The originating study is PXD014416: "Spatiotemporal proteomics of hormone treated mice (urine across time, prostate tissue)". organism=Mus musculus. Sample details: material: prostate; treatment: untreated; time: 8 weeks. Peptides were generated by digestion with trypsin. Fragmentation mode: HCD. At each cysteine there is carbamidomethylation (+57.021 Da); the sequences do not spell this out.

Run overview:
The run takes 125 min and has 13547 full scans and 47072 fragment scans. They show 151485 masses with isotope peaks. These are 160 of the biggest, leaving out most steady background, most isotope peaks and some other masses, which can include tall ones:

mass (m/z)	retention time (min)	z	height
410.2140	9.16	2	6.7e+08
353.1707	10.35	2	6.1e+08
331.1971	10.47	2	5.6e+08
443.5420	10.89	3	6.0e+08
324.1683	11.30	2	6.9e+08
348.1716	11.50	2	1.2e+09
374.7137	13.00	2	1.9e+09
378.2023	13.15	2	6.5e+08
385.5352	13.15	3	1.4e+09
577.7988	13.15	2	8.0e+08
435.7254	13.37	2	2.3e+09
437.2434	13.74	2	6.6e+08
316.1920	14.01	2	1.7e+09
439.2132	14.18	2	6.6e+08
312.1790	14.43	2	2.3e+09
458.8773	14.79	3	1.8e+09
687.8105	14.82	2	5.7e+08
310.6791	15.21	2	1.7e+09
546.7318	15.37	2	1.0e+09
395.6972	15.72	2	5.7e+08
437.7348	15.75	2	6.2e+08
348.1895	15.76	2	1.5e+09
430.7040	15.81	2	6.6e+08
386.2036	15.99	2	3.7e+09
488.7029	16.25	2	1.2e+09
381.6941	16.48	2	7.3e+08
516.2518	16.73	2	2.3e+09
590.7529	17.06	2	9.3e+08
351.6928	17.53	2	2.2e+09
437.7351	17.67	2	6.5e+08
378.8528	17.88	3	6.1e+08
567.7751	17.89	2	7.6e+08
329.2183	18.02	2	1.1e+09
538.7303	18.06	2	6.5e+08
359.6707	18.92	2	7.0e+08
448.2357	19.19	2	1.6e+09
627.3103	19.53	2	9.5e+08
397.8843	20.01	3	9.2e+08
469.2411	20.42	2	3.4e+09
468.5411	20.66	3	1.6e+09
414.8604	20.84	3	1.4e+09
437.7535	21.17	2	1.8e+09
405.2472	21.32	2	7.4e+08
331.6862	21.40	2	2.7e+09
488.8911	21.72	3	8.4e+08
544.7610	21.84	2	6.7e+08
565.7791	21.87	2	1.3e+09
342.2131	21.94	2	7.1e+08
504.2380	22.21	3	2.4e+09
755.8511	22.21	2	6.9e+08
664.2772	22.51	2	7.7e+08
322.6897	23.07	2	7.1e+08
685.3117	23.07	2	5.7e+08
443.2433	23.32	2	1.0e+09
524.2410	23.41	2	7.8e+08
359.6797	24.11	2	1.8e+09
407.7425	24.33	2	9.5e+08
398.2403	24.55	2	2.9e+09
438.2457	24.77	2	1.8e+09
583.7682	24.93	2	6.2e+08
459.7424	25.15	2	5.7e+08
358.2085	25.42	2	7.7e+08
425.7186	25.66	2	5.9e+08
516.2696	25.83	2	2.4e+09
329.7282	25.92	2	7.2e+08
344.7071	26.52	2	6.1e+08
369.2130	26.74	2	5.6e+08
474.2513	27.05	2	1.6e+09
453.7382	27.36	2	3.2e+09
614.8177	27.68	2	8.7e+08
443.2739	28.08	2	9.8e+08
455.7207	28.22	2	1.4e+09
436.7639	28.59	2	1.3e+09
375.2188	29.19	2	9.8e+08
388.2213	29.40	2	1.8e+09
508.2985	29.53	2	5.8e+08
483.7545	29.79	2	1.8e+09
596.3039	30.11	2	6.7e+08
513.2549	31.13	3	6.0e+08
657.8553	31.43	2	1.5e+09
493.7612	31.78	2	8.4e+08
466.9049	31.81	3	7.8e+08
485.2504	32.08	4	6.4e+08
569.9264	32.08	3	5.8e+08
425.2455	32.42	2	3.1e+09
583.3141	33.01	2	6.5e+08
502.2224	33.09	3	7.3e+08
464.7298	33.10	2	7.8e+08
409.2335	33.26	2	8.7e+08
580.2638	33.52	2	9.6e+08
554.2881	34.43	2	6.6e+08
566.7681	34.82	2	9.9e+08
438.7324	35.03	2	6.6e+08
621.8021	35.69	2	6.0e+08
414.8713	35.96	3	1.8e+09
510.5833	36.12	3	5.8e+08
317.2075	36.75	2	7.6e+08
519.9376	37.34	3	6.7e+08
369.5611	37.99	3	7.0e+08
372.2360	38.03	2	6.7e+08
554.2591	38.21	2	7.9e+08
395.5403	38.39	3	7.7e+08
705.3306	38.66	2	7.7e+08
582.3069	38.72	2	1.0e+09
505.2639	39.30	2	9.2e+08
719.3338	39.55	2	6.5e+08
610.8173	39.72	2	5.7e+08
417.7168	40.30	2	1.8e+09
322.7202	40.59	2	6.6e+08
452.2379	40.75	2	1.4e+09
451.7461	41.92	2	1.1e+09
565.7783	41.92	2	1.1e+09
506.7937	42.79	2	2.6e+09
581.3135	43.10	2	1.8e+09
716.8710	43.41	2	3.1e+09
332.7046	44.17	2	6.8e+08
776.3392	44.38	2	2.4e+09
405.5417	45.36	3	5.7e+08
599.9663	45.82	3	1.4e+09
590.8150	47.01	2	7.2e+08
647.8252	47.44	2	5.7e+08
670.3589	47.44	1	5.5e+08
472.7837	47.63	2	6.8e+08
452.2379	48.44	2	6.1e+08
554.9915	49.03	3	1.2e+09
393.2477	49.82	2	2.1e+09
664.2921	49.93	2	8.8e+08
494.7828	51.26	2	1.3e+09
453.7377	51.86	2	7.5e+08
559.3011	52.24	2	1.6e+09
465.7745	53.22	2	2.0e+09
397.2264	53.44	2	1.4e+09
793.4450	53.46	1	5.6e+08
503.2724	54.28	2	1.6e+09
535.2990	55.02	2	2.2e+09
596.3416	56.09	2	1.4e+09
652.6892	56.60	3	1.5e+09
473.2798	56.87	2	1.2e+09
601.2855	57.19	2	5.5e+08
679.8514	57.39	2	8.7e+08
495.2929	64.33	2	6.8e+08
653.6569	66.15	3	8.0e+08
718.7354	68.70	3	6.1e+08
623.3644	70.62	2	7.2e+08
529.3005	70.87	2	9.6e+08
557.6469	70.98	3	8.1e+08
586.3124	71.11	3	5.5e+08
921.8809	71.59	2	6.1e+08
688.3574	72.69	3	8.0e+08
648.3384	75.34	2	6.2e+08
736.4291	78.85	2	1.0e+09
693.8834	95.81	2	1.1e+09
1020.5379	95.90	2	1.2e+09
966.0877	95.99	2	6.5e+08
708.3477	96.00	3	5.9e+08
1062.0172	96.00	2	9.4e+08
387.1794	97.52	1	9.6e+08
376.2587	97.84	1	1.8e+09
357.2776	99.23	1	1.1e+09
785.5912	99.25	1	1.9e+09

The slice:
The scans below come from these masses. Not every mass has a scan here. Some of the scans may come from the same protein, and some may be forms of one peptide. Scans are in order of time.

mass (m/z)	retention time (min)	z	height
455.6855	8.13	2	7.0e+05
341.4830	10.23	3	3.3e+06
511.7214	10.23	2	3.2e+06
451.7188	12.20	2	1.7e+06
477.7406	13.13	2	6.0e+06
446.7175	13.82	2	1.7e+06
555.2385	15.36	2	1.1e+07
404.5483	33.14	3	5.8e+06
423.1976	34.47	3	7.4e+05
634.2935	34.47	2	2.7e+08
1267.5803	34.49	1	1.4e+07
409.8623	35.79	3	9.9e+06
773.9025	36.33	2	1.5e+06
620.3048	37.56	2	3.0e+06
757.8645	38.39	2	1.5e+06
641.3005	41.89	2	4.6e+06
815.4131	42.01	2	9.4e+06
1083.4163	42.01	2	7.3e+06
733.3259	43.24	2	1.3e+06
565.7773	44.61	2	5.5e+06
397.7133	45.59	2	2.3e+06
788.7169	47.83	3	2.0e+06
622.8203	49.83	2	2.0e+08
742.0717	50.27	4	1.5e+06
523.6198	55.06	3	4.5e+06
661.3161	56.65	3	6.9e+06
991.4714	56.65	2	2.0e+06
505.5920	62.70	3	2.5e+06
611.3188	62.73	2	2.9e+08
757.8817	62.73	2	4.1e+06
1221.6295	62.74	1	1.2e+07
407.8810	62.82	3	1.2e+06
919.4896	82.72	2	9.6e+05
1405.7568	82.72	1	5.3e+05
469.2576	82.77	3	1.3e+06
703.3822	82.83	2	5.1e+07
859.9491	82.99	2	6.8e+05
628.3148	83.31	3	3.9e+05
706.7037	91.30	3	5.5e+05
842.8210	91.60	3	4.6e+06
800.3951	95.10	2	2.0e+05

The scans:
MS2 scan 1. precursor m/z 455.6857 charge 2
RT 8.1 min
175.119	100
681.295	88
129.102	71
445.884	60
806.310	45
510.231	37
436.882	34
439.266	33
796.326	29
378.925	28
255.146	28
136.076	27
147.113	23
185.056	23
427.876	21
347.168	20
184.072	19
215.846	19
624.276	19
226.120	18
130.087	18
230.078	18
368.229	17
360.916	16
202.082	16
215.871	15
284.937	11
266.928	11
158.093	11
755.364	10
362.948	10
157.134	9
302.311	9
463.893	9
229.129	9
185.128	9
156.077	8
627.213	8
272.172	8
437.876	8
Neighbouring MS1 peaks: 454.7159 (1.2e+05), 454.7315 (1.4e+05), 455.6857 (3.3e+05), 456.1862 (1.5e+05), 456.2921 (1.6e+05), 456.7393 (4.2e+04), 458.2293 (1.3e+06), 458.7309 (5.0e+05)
Fragment matches: 136.076 [imm(Y)] | 202.082 [a2] | 230.078 [b2] | 347.168 [y3] | 510.231 [y4] | 624.276 [y5] | 681.295 [y6] | 796.326 [y7]
Rank 1: NDGNYRGD, probability 99%
Protein: Transgelin (Tagln, P37804)

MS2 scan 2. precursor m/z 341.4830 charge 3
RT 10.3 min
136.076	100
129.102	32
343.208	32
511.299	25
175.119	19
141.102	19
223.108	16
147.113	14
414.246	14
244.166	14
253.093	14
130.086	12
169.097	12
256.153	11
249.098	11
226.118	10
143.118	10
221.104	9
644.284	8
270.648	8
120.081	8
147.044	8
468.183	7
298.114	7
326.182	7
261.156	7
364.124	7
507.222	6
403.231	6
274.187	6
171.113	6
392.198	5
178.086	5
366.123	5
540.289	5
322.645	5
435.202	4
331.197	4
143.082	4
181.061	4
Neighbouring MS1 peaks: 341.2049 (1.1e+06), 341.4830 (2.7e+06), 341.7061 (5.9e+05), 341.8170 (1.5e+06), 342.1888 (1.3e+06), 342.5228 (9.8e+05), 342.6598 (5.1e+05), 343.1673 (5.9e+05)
Fragment matches: 129.102 [y1-H2O] | 130.086 [y1-NH3] | 136.076 [imm(Y)] | 147.113 [y1] | 223.108 [a2] | 261.156 [y2] | 322.645 [y5²⁺] | 392.198 [y3] | 468.183 [int SQHD] | 507.222 [y4] | 644.284 [y5]
Rank 1: YSQHDMNK, probability 99%
Protein: Annexin A1 (Anxa1, P10107)

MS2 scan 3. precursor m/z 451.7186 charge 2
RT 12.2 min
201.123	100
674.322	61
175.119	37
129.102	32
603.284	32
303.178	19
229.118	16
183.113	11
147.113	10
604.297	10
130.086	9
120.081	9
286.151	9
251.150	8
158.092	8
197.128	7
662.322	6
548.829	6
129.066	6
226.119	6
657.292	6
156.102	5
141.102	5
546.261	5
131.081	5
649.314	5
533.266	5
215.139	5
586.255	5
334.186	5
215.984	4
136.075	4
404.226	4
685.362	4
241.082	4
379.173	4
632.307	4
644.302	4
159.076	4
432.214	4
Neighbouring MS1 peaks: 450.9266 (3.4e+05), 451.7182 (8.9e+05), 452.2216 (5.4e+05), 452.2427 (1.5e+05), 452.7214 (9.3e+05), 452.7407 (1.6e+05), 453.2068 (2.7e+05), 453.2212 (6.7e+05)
Fragment matches: 129.066 [int AG] | 158.092 [y1-NH3] | 175.119 [y1] | 201.123 [a2] | 229.118 [b2] | 286.151 [y2-NH3] | 303.178 [y2] | 546.261 [y4] | 586.255 [y5-NH3] | 603.284 [y5] | 657.292 [y6-NH3] | 674.322 [y6]
Rank 1: DLAGNEQR, probability 99%
Protein: P2X purinoceptor 4 (P2rx4, Q9JJX6)

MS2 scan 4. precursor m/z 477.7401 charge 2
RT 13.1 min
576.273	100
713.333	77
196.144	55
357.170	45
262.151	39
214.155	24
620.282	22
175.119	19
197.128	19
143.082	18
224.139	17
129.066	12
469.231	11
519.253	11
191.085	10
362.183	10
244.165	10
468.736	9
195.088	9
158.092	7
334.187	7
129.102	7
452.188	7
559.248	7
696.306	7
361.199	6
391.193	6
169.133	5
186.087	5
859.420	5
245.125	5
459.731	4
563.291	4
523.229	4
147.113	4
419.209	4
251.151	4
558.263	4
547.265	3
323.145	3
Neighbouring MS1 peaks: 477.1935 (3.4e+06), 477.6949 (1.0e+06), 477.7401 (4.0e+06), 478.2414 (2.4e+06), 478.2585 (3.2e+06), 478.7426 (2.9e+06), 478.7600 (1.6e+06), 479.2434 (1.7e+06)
Fragment matches: 129.102 [y1-H2O] | 147.113 [y1] | 214.155 [a2] | 224.139 [b2-H2O] | 251.151 [int IH] | 357.170 [y5²⁺] | 361.199 [b3-H2O] | 362.183 [b3-NH3] | 468.736 [parent-H2O²⁺] | 469.231 [parent-NH3²⁺] | 558.263 [y4-H2O] | 559.248 [y4-NH3] | 576.273 [y4] | 696.306 [y5-NH3] | 713.333 [y5]
Rank 1: QIHDQWK, probability 80%
Protein: Glutamate carboxypeptidase 2 (Folh1, O35409), if the peptide is right

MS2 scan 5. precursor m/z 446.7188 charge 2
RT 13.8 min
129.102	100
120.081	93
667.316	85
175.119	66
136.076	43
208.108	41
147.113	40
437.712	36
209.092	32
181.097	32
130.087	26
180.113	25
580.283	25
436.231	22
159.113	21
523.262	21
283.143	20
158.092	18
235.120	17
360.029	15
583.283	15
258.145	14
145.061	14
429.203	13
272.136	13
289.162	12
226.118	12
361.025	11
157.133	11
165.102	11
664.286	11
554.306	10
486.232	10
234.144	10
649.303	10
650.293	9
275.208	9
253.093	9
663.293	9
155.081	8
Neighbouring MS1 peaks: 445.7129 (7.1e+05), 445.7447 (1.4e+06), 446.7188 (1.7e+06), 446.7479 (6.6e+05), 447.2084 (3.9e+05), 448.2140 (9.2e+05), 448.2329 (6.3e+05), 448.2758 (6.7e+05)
Fragment matches: 120.081 [imm(F)] | 145.061 [int SG] | 158.092 [y1-NH3] | 175.119 [y1] | 208.108 [b2-H2O] | 209.092 [b2-NH3] | 226.118 [b2] | 272.136 [y2-NH3] | 289.162 [y2] | 436.231 [y3] | 437.712 [parent-H2O²⁺] | 523.262 [y4] | 580.283 [y5] | 649.303 [y6-H2O] | 650.293 [y6-NH3] | 667.316 [y6]
Rank 1: QPSGSFNR, probability 99%
Protein: Leiomodin-1 (Lmod1, Q8BVA4)

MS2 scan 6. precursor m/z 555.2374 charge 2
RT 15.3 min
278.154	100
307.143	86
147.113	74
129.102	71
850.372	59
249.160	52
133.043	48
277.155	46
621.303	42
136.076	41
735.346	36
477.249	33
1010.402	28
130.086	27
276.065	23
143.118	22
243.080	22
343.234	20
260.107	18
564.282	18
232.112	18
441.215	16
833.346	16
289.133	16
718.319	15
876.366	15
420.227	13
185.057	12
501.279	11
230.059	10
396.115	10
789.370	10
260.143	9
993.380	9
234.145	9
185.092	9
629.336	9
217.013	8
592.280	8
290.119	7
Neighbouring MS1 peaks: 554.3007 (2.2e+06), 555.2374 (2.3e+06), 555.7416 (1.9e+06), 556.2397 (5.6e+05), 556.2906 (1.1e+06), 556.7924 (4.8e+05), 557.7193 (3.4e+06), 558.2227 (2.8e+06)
Fragment matches: 129.102 [y1-H2O] | 130.086 [y1-NH3] | 133.043 [imm(C(cam))] | 147.113 [y1] | 232.112 [a2] | 260.107 [b2] | 276.065 [int CD] | 289.133 [y2-H2O] | 290.119 [y2-NH3] | 307.143 [y2] | 420.227 [y3] | 477.249 [y4] | 564.282 [y5] | 621.303 [y6] | 718.319 [y7-NH3] | 735.346 [y7] | 833.346 [y8-NH3] | 850.372 [y8] | 993.380 [y9-NH3] | 1010.402 [y9]
Rank 1: VCDNGSGLCK, probability 99%
Protein: Actin, aortic smooth muscle (Acta2, P62737) (or a close relative)

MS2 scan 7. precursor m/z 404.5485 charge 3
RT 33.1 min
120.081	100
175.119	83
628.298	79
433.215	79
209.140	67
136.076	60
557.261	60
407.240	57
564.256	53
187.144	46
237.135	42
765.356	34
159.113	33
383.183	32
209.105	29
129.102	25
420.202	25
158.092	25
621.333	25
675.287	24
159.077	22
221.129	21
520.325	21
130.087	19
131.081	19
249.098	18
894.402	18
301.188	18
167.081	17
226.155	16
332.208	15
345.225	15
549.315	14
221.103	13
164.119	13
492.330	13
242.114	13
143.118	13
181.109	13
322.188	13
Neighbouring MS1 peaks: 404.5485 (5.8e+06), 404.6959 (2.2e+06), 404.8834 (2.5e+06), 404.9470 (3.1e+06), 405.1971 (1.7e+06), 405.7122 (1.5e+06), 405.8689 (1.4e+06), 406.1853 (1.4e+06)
Fragment matches: 158.092 [y1-NH3] | 175.119 [y1] | 209.140 [a2] | 237.135 [b2] | 332.208 [b3-H2O] | 407.240 [b4] | 433.215 [y4] | 492.330 [a5] | 520.325 [b5] | 564.256 [y5] | 675.287 [y6-NH3]
Rank 1: HVIGLQMGSNR, probability 99%
Protein: Transgelin (Tagln, P37804)
Likely also present: TGTITTFEHAHNMR, 4+, precursor 404.70. Ions: 159.077 [b2] | 420.202 [y3] | 557.261 [y4] | 628.298 [y5] | 765.356 [y6] | 894.402 [y7]

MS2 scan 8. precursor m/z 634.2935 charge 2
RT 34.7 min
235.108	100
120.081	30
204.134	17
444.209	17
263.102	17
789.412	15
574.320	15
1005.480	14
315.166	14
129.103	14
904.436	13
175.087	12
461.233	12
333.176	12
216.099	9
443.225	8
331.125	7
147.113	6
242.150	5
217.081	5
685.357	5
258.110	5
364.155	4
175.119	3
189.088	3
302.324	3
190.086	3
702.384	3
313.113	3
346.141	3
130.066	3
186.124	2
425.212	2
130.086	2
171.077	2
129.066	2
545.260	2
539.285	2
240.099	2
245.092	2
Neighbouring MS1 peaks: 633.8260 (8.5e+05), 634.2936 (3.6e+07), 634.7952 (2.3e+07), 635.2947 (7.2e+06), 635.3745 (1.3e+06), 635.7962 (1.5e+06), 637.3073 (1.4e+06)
Fragment matches: 120.081 [imm(F)] | 129.103 [y1-H2O] | 130.086 [y1-NH3] | 147.113 [y1] | 186.124 [y2-H2O] | 189.088 [int TD-CO] | 204.134 [y2] | 216.099 [int SQ] | 217.081 [int TD] | 235.108 [a2] | 240.099 [int QE-H2O] | 242.150 [int QL] | 245.092 [b2-H2O] | 258.110 [int QE] | 263.102 [b2] | 313.113 [int DSQ-H2O] | 315.166 [y3-H2O] | 331.125 [int DSQ] | 333.176 [y3] | 346.141 [b3-H2O] | 364.155 [b3] | 443.225 [y4-H2O] | 444.209 [y4-NH3] | 461.233 [y4] | 574.320 [y5] | 685.357 [y6-NH3] | 702.384 [y6] | 789.412 [y7] | 904.436 [y8] | 1005.480 [y9]
Rank 1: DFTDSQLQEGK, probability 99%
Protein: Transgelin (Tagln, P37804)

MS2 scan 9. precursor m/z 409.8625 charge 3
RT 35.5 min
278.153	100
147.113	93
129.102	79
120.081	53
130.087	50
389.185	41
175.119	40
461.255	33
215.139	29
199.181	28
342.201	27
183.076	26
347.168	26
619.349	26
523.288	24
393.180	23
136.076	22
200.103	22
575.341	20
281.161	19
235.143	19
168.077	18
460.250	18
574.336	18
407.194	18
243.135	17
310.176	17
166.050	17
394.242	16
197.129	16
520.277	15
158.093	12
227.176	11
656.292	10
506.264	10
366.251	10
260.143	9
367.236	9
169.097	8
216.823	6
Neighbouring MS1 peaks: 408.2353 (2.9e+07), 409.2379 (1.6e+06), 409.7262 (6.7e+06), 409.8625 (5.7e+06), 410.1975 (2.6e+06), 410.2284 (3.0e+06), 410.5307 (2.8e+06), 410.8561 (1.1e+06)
Fragment matches: 120.081 [imm(F)] | 129.102 [y1-H2O] | 130.087 [y1-NH3] | 136.076 [imm(Y)] | 147.113 [y1] | 169.097 [int AP] | 183.076 [b2-NH3] | 200.103 [b2] | 260.143 [y2-H2O] | 278.153 [y2] | 389.185 [y3-H2O] | 407.194 [y3] | 506.264 [y4]
Rank 1: QAPDFYVEMK, probability 99%
Protein: Ankyrin repeat domain-containing protein 13D (Ankrd13d, Q6PD24)

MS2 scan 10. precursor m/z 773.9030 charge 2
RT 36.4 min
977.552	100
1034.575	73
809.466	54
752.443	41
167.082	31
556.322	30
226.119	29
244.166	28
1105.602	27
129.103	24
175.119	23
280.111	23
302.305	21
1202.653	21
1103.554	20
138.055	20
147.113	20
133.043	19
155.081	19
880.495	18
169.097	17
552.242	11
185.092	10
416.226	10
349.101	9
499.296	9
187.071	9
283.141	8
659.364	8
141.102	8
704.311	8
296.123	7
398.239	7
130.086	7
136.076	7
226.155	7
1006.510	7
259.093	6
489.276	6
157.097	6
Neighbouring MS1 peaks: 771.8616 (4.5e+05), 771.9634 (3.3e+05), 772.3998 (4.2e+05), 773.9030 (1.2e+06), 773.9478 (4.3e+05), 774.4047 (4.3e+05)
Fragment matches: nothing assigned
Rank 1: no reliable match

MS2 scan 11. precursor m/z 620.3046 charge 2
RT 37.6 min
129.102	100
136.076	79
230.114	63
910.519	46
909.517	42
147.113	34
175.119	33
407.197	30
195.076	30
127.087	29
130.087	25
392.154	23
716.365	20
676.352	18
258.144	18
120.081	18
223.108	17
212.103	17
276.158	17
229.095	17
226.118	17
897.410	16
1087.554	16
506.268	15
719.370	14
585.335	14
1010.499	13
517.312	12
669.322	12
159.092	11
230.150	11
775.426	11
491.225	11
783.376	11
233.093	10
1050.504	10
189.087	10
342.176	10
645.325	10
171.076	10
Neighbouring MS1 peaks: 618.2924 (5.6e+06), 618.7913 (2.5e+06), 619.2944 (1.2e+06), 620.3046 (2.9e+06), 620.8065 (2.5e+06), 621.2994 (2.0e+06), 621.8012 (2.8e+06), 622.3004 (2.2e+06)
Fragment matches: 129.102 [y1-H2O] | 130.087 [y1-NH3] | 136.076 [imm(Y)] | 147.113 [y1] | 212.103 [b2-H2O] | 230.114 [b2] | 258.144 [y2-H2O] | 276.158 [y2] | 342.176 [int INN] | 392.154 [int NNY] | 407.197 [y3] | 491.225 [int NNYV] | 506.268 [y4] | 669.322 [y5] | 783.376 [y6] | 897.410 [y7] | 1010.499 [y8]
Rank 1: TQINNYVMEK, probability 99%
Protein: Serine (or cysteine) peptidase inhibitor, clade A, member 1F (Serpina1f, G3X9Z5)

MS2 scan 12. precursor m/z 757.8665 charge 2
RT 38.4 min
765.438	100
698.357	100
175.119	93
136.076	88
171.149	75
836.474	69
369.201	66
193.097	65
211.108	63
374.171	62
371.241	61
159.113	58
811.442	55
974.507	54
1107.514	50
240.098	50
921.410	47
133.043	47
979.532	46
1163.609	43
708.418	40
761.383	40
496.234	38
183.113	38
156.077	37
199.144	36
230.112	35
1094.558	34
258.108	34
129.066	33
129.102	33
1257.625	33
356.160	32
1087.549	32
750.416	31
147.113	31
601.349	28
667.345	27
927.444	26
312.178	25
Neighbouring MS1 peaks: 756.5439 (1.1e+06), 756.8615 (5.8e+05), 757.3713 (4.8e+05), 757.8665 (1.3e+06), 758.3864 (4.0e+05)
Fragment matches: 136.076 [imm(Y)] | 175.119 [y1] | 230.112 [a2] | 240.098 [b2-H2O] | 258.108 [b2] | 312.178 [y2] | 708.418 [y6] | 765.438 [y7] | 836.474 [y8] | 979.532 [y9] | 1094.558 [y10] | 1257.625 [y11]
Rank 1: QEYDE[Methyl]AGPSIVHR, probability 90%
Protein: Actin, aortic smooth muscle (Acta2, P62737) (or a close relative)

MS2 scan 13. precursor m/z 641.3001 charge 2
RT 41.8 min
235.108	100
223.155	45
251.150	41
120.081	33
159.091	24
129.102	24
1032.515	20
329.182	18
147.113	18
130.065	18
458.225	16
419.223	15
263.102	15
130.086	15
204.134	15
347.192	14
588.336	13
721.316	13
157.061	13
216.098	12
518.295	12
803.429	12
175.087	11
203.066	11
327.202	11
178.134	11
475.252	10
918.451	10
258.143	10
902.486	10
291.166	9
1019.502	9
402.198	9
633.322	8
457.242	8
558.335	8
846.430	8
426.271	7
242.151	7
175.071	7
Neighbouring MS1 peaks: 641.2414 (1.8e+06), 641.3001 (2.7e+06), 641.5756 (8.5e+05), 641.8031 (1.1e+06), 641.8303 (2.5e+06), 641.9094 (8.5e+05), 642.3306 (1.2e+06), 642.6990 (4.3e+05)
Compared with scan 8, this peptide measures about 14.01 Da heavier. The peaks in common include that scan's b2, y1 and y2. Moved by the same mass: scan 8's y3 to 347.192, y4 to 475.252, y5 to 588.336, y7 to 803.429, y8 to 918.451.
Fragment matches: 120.081 [imm(F)] | 129.102 [y1-H2O] | 130.086 [y1-NH3] | 147.113 [y1] | 175.071 [int DS-CO] | 203.066 [int DS] | 204.134 [y2] | 216.098 [int SQ] | 235.108 [a2] | 242.151 [int QL] | 263.102 [b2] | 329.182 [y3-H2O] | 347.192 [y3] | 457.242 [y4-H2O] | 458.225 [y4-NH3] | 475.252 [y4] | 588.336 [y5] | 803.429 [y7] | 918.451 [y8] | 1019.502 [y9]
Rank 1: DFTDSQLQE[Methyl]GK, probability 90%
Protein: Transgelin (Tagln, P37804)

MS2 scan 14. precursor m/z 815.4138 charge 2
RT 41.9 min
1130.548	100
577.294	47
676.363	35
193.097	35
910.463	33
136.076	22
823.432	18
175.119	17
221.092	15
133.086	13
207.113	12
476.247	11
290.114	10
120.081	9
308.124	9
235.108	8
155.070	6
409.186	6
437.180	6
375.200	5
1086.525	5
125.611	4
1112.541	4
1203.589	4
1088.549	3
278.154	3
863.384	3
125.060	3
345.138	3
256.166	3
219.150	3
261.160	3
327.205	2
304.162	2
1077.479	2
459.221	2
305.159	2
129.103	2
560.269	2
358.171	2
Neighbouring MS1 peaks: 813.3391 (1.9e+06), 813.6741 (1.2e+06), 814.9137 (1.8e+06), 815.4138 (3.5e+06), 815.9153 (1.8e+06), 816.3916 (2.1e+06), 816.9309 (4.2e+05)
Fragment matches: 120.081 [imm(F)] | 136.076 [imm(Y)] | 175.119 [y1] | 193.097 [int GY-CO] | 207.113 [int SF-CO] | 221.092 [int GY] | 235.108 [int SF] | 290.114 [int GYS-H2O] | 304.162 [y2] | 308.124 [int GYS] | 358.171 [y3-NH3] | 375.200 [y3] | 459.221 [y4-NH3] | 476.247 [y4] | 560.269 [y5-NH3] | 577.294 [y5] | 676.363 [y6] | 823.432 [y7] | 910.463 [y8] | 1112.541 [y10-H2O] | 1130.548 [y10]
Rank 1: LTERGYSFVTTAER, probability 99%
Protein: Actin, aortic smooth muscle (Acta2, P62737) (or a close relative)

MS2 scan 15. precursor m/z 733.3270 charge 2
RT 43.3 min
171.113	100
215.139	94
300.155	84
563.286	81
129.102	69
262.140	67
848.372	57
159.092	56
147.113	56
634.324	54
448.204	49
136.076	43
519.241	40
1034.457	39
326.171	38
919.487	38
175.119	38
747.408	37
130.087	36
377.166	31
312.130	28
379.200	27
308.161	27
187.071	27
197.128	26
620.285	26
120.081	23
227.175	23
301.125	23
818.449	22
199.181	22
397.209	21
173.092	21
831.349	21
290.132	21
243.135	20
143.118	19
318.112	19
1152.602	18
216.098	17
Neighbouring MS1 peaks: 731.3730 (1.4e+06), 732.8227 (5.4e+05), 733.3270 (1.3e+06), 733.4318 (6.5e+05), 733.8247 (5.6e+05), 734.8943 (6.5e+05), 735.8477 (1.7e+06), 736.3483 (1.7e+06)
Fragment matches: nothing assigned
Rank 1: no peptide assigned

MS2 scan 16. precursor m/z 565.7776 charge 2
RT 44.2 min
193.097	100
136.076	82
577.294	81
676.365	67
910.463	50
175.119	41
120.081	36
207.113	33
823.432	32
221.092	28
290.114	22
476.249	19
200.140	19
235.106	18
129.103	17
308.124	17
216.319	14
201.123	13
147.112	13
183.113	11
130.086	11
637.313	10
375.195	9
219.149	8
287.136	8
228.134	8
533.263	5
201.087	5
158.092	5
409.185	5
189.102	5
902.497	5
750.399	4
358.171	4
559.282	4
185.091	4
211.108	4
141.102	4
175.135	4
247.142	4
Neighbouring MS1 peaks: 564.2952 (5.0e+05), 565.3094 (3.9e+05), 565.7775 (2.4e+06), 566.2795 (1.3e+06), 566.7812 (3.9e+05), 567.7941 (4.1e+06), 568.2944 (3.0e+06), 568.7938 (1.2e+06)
Against scan 14, this peptide measures about 499.27 Da lighter. Shared peaks include scan 14's y1, y3, y4, y5, y6, y7 and y8.
Fragment matches: 120.081 [imm(F)] | 136.076 [imm(Y)] | 158.092 [y1-NH3] | 175.119 [y1] | 183.113 [int VT-H2O] | 193.097 [a2] | 201.087 [int AE] | 201.123 [int VT] | 207.113 [int SF-CO] | 219.149 [int FV-CO] | 221.092 [b2] | 235.106 [int SF] | 247.142 [int FV] | 287.136 [y2-NH3] | 290.114 [b3-H2O] | 308.124 [b3] | 358.171 [y3-NH3] | 375.195 [y3] | 476.249 [y4] | 559.282 [y5-H2O] | 577.294 [y5] | 676.365 [y6] | 823.432 [y7] | 910.463 [y8]
Rank 1: GYSFVTTAER, probability 99%
Protein: Actin, aortic smooth muscle (Acta2, P62737) (or a close relative)

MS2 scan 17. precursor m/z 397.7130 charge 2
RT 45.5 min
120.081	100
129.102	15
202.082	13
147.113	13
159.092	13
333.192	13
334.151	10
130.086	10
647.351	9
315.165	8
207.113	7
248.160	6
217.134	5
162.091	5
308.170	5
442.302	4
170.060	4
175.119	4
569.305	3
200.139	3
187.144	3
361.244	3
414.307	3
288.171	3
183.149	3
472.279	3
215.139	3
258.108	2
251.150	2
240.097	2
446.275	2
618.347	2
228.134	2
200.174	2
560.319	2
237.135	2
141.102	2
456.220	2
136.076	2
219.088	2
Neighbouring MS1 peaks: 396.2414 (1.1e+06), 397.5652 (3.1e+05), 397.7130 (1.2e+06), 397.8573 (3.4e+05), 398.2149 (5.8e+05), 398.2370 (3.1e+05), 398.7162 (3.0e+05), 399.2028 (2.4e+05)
Fragment matches: 175.119 [y1] | 569.305 [y5]
Rank 1: GPAAPEPR, probability 55%
Protein: Complement C1q tumor necrosis factor-related protein 4 (C1qtnf4, Q8R066), if the peptide is right

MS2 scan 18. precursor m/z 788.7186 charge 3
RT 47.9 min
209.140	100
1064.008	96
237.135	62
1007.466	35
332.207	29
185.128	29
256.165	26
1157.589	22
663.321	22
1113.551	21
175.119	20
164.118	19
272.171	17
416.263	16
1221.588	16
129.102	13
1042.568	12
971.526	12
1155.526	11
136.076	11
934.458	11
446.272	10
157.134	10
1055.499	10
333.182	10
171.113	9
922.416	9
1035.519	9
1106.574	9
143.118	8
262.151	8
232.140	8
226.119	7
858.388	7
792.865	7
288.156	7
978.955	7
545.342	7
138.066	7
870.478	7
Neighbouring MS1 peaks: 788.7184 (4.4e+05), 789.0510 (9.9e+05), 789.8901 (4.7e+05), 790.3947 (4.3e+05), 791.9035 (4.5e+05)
Fragment matches: 136.076 [imm(Y)] | 175.119 [y1] | 209.140 [a2] | 232.140 [y2] | 237.135 [b2] | 332.207 [b3-H2O] | 922.416 [y9-H2O] | 1035.519 [b10-H2O] | 1055.499 [y21-H2O²⁺] | 1155.526 [y12]
Rank 1: HVIGLQM[Oxidation]GSNRGASQAGMTGYGR, probability 55%
Protein: Transgelin (Tagln, P37804), if the peptide is right

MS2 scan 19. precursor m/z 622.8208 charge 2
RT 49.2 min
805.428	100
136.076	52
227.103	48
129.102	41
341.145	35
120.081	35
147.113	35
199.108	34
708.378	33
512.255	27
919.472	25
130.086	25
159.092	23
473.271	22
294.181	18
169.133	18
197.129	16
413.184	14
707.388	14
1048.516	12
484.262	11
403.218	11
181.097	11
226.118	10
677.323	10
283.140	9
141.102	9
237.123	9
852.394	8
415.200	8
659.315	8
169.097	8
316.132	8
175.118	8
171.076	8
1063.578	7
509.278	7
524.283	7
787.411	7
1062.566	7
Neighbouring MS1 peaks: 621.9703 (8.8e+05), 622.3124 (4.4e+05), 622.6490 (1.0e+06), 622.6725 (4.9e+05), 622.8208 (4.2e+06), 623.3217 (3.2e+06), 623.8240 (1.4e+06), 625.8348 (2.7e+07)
Fragment matches: 120.081 [imm(F)] | 129.102 [y1-H2O] | 130.086 [y1-NH3] | 147.113 [y1] | 169.133 [a2] | 197.129 [b2] | 199.108 [int PE-CO] | 227.103 [int PE] | 294.181 [y2] | 316.132 [int PSM] | 341.145 [int PEN] | 403.218 [y7²⁺] | 413.184 [int PPSM] | 415.200 [int PSMV] | 512.255 [int PPSMV] | 708.378 [y6] | 787.411 [y7-H2O] | 805.428 [y7] | 852.394 [b8] | 919.472 [y8] | 1048.516 [y9]
Rank 1: VPENPPSMVFK, probability 99%
Protein: Transgelin (Tagln, P37804)

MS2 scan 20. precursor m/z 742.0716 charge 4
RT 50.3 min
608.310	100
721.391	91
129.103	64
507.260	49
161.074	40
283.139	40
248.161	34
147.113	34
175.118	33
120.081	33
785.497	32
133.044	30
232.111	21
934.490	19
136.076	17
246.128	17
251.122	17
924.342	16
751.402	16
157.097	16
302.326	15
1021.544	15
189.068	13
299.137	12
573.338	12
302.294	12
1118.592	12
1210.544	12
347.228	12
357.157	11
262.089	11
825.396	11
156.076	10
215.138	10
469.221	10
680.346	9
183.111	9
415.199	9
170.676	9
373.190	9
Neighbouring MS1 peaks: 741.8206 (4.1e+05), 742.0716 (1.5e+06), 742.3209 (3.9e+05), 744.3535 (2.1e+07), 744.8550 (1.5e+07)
Fragment matches: nothing assigned
Rank 1: no confident match

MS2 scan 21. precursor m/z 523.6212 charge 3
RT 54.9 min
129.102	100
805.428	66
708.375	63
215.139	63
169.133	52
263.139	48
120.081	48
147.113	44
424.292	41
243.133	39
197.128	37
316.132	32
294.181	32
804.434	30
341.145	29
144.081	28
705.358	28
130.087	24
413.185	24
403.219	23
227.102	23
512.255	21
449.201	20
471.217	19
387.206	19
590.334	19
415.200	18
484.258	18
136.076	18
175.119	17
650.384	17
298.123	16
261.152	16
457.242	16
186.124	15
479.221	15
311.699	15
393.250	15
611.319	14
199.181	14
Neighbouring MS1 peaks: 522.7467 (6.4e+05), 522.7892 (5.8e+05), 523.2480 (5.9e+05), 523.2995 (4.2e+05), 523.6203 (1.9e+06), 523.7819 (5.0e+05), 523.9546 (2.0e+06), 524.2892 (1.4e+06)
Against scan 19, the neutral mass is about 324.21 Da heavier. The peaks in common include that scan's y1, y2, y6, y7 and y7²⁺.
Fragment matches: 120.081 [imm(F)] | 129.102 [y1-H2O] | 130.087 [y1-NH3] | 147.113 [y1] | 169.133 [a2] | 197.128 [b2] | 294.181 [y2] | 298.123 [int PSM-H2O] | 316.132 [int PSM] | 341.145 [int PEN] | 393.250 [y3] | 403.219 [y7²⁺] | 413.185 [int PPSM] | 415.200 [int PSMV] | 424.292 [b4] | 512.255 [int PPSMV] | 611.319 [y5] | 650.384 [b6] | 708.375 [y6] | 805.428 [y7]
Rank 1: PVKVPENPPSMVFK, probability 99%
Protein: Transgelin (Tagln, P37804)

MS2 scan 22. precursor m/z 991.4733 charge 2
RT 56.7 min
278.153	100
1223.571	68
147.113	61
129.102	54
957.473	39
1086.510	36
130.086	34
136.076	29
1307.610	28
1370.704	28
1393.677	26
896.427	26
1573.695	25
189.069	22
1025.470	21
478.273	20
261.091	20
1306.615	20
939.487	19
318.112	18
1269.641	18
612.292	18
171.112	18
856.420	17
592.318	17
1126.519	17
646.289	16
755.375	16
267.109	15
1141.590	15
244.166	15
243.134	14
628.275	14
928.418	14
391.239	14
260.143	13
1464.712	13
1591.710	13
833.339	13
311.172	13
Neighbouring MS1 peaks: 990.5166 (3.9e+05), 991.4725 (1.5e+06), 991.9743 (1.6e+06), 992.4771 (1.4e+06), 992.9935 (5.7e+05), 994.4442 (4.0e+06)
Fragment matches: 129.102 [y1-H2O] | 130.086 [y1-NH3] | 136.076 [imm(Y)] | 147.113 [y1] | 171.112 [b2] | 189.069 [int GM] | 260.143 [y2-H2O] | 261.091 [int ME] | 267.109 [int HE] | 278.153 [y2] | 318.112 [int GME] | 391.239 [y3] | 478.273 [y4] | 592.318 [y5] | 612.292 [y10²⁺] | 628.275 [b7-H2O] | 646.289 [b7] | 755.375 [y6] | 856.420 [y7] | 896.427 [b9] | 957.473 [y8] | 1025.470 [b10] | 1086.510 [y9] | 1126.519 [b11] | 1223.571 [y10] | 1393.677 [y12] | 1464.712 [y13] | 1573.695 [b15-H2O] | 1591.710 [b15]
Rank 1: IGMESAGIHETTYNSIMK, probability 99%
Protein: Actin, aortic smooth muscle (Acta2, P62737) (or a close relative)

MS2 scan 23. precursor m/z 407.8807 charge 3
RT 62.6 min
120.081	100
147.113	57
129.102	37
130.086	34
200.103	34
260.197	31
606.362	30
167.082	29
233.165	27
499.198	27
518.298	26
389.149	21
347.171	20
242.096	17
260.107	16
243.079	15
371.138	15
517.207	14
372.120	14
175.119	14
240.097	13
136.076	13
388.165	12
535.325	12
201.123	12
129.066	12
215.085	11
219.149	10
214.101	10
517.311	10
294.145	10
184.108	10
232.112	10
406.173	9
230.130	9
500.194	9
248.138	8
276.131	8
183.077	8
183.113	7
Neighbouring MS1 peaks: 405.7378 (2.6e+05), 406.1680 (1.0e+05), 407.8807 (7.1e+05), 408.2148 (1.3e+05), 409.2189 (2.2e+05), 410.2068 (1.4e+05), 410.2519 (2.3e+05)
Fragment matches: 120.081 [imm(F)] | 129.102 [y1-H2O] | 130.086 [y1-NH3] | 147.113 [y1] | 200.103 [int AQ] | 232.112 [a2] | 242.096 [b2-H2O] | 243.079 [b2-NH3] | 260.107 [b2] | 260.197 [y2] | 347.171 [int AQF] | 371.138 [b3-H2O] | 372.120 [b3-NH3] | 389.149 [b3] | 499.198 [b4-H2O] | 517.207 [b4] | 517.311 [y4-H2O] | 518.298 [y4-NH3] | 535.325 [y4] | 606.362 [y5]
Rank 1: QMEQVAQFLK, probability 99%
Protein: Transgelin (Tagln, P37804)

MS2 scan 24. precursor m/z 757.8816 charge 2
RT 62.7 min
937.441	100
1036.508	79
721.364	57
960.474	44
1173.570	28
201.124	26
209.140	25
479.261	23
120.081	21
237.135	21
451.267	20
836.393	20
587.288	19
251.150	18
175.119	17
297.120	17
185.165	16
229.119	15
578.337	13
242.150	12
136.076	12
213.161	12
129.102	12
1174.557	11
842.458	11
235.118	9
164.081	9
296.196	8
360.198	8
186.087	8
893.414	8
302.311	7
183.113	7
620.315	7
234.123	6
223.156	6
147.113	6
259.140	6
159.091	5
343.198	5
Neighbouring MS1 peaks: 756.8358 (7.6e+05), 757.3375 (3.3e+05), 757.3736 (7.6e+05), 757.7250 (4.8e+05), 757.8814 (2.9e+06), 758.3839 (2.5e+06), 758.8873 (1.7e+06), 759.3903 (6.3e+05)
Fragment matches: 175.119 [y1] | 201.124 [a2] | 209.140 [int HV-CO] | 223.156 [int LH-CO] | 229.119 [b2] | 237.135 [int HV] | 251.150 [int LH] | 259.140 [y2-NH3] | 451.267 [a4] | 479.261 [b4] | 587.288 [y11²⁺] | 620.315 [y6] | 721.364 [y7] | 836.393 [y8] | 937.441 [y9] | 1036.508 [y10] | 1173.570 [y11]
Rank 1: N[Deamidated]LLHVTDTGVGMTR, probability 98%
Protein: Endoplasmin (Hsp90b1, P08113)

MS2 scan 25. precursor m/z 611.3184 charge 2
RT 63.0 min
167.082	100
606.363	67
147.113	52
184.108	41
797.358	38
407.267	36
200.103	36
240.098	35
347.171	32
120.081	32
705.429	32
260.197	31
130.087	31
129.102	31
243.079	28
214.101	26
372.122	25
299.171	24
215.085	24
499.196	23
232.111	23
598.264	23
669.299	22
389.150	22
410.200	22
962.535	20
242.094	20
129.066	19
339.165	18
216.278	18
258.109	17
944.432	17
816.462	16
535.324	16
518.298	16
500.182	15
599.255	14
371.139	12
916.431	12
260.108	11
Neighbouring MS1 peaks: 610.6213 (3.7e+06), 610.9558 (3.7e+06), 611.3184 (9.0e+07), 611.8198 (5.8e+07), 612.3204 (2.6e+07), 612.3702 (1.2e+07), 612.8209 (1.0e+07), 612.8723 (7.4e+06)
Same neutral mass as scan 23, at another charge and at about the same time. The peaks in common include that scan's b2, b3, y1, y2, y4 and y5.
Fragment matches: 120.081 [imm(F)] | 129.102 [y1-H2O] | 130.087 [y1-NH3] | 147.113 [y1] | 200.103 [int AQ] | 232.111 [a2] | 240.098 [int EQ-H2O] | 242.094 [b2-H2O] | 243.079 [b2-NH3] | 258.109 [int EQ] | 260.108 [b2] | 260.197 [y2] | 299.171 [int QVA] | 347.171 [int AQF] | 371.139 [b3-H2O] | 372.122 [b3-NH3] | 389.150 [b3] | 407.267 [y3] | 499.196 [b4-H2O] | 500.182 [b4-NH3] | 518.298 [y4-NH3] | 535.324 [y4] | 598.264 [b5-H2O] | 599.255 [b5-NH3] | 606.363 [y5] | 669.299 [b6-H2O] | 705.429 [y6] | 797.358 [b7-H2O] | 816.462 [y7-NH3] | 944.432 [b8-H2O] | 962.535 [y8]
Rank 1: QMEQVAQFLK, probability 99%
Protein: Transgelin (Tagln, P37804)

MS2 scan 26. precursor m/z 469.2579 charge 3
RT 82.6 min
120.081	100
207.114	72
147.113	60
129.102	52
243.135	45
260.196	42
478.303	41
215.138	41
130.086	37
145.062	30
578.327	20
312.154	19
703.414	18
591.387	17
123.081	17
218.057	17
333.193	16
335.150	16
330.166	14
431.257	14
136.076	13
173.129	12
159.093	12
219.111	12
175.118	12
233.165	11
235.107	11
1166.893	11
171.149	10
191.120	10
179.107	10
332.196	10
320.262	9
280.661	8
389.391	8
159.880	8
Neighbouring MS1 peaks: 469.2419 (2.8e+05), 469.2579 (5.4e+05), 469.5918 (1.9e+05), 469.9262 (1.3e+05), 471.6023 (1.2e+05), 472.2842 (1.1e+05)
Fragment matches: 120.081 [imm(F)] | 129.102 [y1-H2O] | 130.086 [y1-NH3] | 147.113 [y1] | 191.120 [int AF-CO] | 215.138 [a2] | 219.111 [int AF] | 243.135 [b2] | 260.196 [y2] | 312.154 [b3-H2O] | 330.166 [b3] | 332.196 [int IAF] | 478.303 [y4] | 591.387 [y5]
Rank 1: IESLNEEIAFLK, probability 99%
Protein: Desmin (Des, P31001)

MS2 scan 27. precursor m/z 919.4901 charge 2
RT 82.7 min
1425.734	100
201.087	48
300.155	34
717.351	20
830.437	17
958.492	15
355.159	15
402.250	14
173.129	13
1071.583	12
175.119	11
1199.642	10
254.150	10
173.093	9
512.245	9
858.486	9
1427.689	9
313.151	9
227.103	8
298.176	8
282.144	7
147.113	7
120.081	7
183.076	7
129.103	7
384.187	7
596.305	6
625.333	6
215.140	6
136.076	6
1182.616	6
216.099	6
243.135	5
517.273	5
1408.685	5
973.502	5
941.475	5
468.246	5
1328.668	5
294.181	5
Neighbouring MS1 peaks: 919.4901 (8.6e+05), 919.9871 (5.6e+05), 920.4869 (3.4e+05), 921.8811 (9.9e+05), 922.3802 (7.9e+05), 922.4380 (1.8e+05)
Fragment matches: 173.093 [a2] | 175.119 [y1] | 183.076 [b2-H2O] | 201.087 [b2] | 227.103 [int PE] | 282.144 [b3-H2O] | 300.155 [b3] | 355.159 [int PEQ] | 402.250 [y3] | 468.246 [int IPEQ] | 517.273 [y4] | 596.305 [int PEQLQ] | 717.351 [y6] | 830.437 [y7] | 941.475 [y8-NH3] | 958.492 [y8] | 1071.583 [y9] | 1182.616 [y10-NH3] | 1199.642 [y10] | 1328.668 [y11] | 1425.734 [y12]
Rank 1: EAVIPEQLQIAEDNLR, probability 99%
Protein: Choline transporter-like protein 1 (Slc44a1, Q6X893)

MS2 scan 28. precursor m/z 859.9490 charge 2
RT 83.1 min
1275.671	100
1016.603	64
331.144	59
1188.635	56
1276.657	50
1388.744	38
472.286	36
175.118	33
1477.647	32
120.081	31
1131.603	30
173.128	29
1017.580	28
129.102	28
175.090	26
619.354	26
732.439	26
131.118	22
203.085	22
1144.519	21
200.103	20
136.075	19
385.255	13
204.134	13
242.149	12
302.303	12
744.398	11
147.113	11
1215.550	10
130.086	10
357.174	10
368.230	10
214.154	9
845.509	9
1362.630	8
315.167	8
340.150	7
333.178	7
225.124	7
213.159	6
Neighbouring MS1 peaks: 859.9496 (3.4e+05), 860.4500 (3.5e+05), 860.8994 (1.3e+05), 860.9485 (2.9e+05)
Fragment matches: 120.081 [imm(F)] | 175.090 [a2] | 175.118 [y1] | 200.103 [int AQ] | 203.085 [b2] | 214.154 [int QL-CO] | 242.149 [int QL] | 331.144 [b3] | 368.230 [y3-NH3] | 385.255 [y3] | 472.286 [y4] | 619.354 [y5] | 732.439 [y6] | 845.509 [y7] | 1131.603 [y10] | 1188.635 [y11] | 1275.671 [y12] | 1388.744 [y13]
Rank 1: MAQLSGN[Deamidated]GNILFSPIR, probability 85%; MAQLSGNGN[Deamidated]ILFSPIR, probability 10%
The peaks do not settle the modification site.
Protein: Serine (or cysteine) peptidase inhibitor, clade A, member 1F (Serpina1f, G3X9Z5)

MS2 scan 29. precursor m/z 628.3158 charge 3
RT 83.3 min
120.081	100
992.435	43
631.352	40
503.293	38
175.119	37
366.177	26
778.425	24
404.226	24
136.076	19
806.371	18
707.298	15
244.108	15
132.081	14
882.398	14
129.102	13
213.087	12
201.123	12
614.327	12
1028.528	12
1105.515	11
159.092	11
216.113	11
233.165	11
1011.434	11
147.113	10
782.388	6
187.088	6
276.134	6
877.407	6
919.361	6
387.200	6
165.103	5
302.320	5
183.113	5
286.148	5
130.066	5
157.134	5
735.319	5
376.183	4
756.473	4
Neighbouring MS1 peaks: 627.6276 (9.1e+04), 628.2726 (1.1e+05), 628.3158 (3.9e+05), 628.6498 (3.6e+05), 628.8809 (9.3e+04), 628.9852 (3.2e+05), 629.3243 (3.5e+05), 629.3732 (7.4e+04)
Fragment matches: 120.081 [imm(F)] | 175.119 [y1] | 201.123 [a2] | 213.087 [int PD] | 276.134 [int FQ] | 286.148 [y2-NH3] | 366.177 [b3] | 387.200 [y3-NH3] | 404.226 [y3] | 503.293 [y4] | 614.327 [y5-NH3] | 631.352 [y5] | 707.298 [b6] | 778.425 [y6] | 806.371 [b7] | 877.407 [b8] | 992.435 [b9] | 1105.515 [b10]
Rank 1: DLHPDEVADLFQVTQR, probability 99%
Protein: Bis(5'-adenosyl)-triphosphatase (Fhit, O89106)

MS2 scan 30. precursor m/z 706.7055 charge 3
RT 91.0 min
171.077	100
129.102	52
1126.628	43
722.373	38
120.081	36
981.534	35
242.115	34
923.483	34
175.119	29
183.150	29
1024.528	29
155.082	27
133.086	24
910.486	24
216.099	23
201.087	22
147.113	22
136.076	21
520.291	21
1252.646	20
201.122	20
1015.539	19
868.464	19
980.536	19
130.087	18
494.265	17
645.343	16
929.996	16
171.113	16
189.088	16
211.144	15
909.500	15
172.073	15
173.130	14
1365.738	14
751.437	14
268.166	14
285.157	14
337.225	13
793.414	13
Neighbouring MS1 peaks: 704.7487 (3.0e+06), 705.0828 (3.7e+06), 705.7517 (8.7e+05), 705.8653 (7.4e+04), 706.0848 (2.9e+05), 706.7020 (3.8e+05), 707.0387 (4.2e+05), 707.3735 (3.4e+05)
Fragment matches: 120.081 [imm(F)] | 129.102 [y1-H2O] | 130.087 [y1-NH3] | 147.113 [y1] | 171.077 [b2-H2O] | 189.088 [b2] | 242.115 [b3-H2O] | 268.166 [int GPL] | 494.265 [int PGPLE] | 751.437 [y6] | 923.483 [y8] | 929.996 [y17²⁺] | 1024.528 [y9] | 1252.646 [b13] | 1365.738 [y12]
Rank 1: STAPGPLELDLTGDLESFKK, probability 90%
Protein: Rho GDP-dissociation inhibitor 1 (Arhgdia, Q99PT1)

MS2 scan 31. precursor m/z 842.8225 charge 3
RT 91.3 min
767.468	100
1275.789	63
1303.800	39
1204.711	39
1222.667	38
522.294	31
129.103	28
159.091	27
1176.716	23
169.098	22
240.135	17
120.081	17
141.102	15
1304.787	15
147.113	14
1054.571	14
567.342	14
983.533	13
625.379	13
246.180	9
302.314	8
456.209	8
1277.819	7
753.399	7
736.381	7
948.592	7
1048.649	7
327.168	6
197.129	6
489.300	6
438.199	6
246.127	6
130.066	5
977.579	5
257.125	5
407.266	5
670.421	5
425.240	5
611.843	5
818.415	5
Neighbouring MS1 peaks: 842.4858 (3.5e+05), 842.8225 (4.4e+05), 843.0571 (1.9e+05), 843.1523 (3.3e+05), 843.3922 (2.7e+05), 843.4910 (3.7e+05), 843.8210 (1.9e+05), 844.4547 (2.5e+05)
Fragment matches: nothing assigned
Rank 1: unidentified

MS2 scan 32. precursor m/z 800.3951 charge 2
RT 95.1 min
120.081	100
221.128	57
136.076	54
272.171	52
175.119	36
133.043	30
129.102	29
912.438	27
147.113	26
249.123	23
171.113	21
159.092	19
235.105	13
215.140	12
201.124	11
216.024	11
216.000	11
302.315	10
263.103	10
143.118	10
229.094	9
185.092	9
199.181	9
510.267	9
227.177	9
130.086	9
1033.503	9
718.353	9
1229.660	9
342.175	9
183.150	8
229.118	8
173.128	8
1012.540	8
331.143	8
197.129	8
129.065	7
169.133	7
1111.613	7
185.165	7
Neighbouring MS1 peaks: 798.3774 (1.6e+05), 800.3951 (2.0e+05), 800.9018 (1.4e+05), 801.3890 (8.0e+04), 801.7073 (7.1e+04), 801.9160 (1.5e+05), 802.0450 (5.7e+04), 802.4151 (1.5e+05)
Fragment matches: nothing assigned
Rank 1: unassigned

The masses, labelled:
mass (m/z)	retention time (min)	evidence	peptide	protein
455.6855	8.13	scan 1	NDGNYRGD	Tagln
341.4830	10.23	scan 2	YSQHDMNK	Anxa1
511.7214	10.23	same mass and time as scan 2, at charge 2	YSQHDMNK	Anxa1
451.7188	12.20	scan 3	DLAGNEQR	P2rx4
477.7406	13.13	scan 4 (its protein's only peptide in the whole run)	QIHDQWK (uncertain)	Folh1, if the peptide is right (rests on one peptide)
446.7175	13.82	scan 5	QPSGSFNR	Lmod1
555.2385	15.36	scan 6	VCDNGSGLCK	Acta2 (or a close relative)
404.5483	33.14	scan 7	HVIGLQMGSNR	Tagln
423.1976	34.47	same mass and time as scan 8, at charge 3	DFTDSQLQEGK	Tagln
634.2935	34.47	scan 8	DFTDSQLQEGK	Tagln
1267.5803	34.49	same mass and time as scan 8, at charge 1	DFTDSQLQEGK	Tagln
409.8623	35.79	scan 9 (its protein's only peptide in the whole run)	QAPDFYVEMK	Ankrd13d (rests on one peptide)
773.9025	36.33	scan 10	unknown	-
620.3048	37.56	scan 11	TQINNYVMEK	Serpina1f
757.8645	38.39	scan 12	QEYDE[Methyl]AGPSIVHR	Acta2 (or a close relative)
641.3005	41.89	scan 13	DFTDSQLQE[Methyl]GK	Tagln
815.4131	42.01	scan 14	LTERGYSFVTTAER	Acta2 (or a close relative)
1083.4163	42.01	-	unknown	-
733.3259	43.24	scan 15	unknown	-
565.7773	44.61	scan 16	GYSFVTTAER	Acta2 (or a close relative)
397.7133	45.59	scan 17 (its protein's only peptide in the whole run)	GPAAPEPR (uncertain)	C1qtnf4, if the peptide is right (rests on one peptide)
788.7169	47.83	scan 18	HVIGLQM[Oxidation]GSNRGASQAGMTGYGR (uncertain)	Tagln, if the peptide is right
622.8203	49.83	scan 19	VPENPPSMVFK	Tagln
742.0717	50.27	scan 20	unknown	-
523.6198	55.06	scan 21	PVKVPENPPSMVFK	Tagln
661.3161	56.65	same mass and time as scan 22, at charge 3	IGMESAGIHETTYNSIMK	Acta2 (or a close relative)
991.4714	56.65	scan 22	IGMESAGIHETTYNSIMK	Acta2 (or a close relative)
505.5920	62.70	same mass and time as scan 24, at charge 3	N[Deamidated]LLHVTDTGVGMTR	Hsp90b1
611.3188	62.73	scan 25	QMEQVAQFLK	Tagln
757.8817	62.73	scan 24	N[Deamidated]LLHVTDTGVGMTR	Hsp90b1
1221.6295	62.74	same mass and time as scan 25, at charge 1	QMEQVAQFLK	Tagln
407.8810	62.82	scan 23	QMEQVAQFLK	Tagln
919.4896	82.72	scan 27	EAVIPEQLQIAEDNLR	Slc44a1
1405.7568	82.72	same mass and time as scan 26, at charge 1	IESLNEEIAFLK	Des
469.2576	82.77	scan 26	IESLNEEIAFLK	Des
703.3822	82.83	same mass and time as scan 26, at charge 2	IESLNEEIAFLK	Des
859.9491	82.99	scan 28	MAQLSGN[Deamidated]GNILFSPIR (site uncertain)	Serpina1f
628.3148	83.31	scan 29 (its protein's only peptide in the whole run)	DLHPDEVADLFQVTQR	Fhit (rests on one peptide)
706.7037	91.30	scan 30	STAPGPLELDLTGDLESFKK	Arhgdia
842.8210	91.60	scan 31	unknown	-
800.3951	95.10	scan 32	unknown	-

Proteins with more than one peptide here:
- Scans 1, 7, 8, 13, 19, 21, 23 and 25: 6 peptides of Transgelin (Tagln, P37804). These scans cover residues 76-99, 141-148 and 162-183 of its 201 residues. Scan 18 may belong here too.
- Scans 6, 12, 14, 16 and 22: 5 peptides of Actin, aortic smooth muscle (Acta2, P62737). These scans cover residues 11-20, 195-208, 269-286 and 362-374 of its 377 residues. Each could also come from a close relative.
- Scans 11 and 28: 2 peptides of Serine (or cysteine) peptidase inhibitor, clade A, member 1F (Serpina1f, G3X9Z5). These scans cover residues 59-74 and 173-182 of its 411 residues.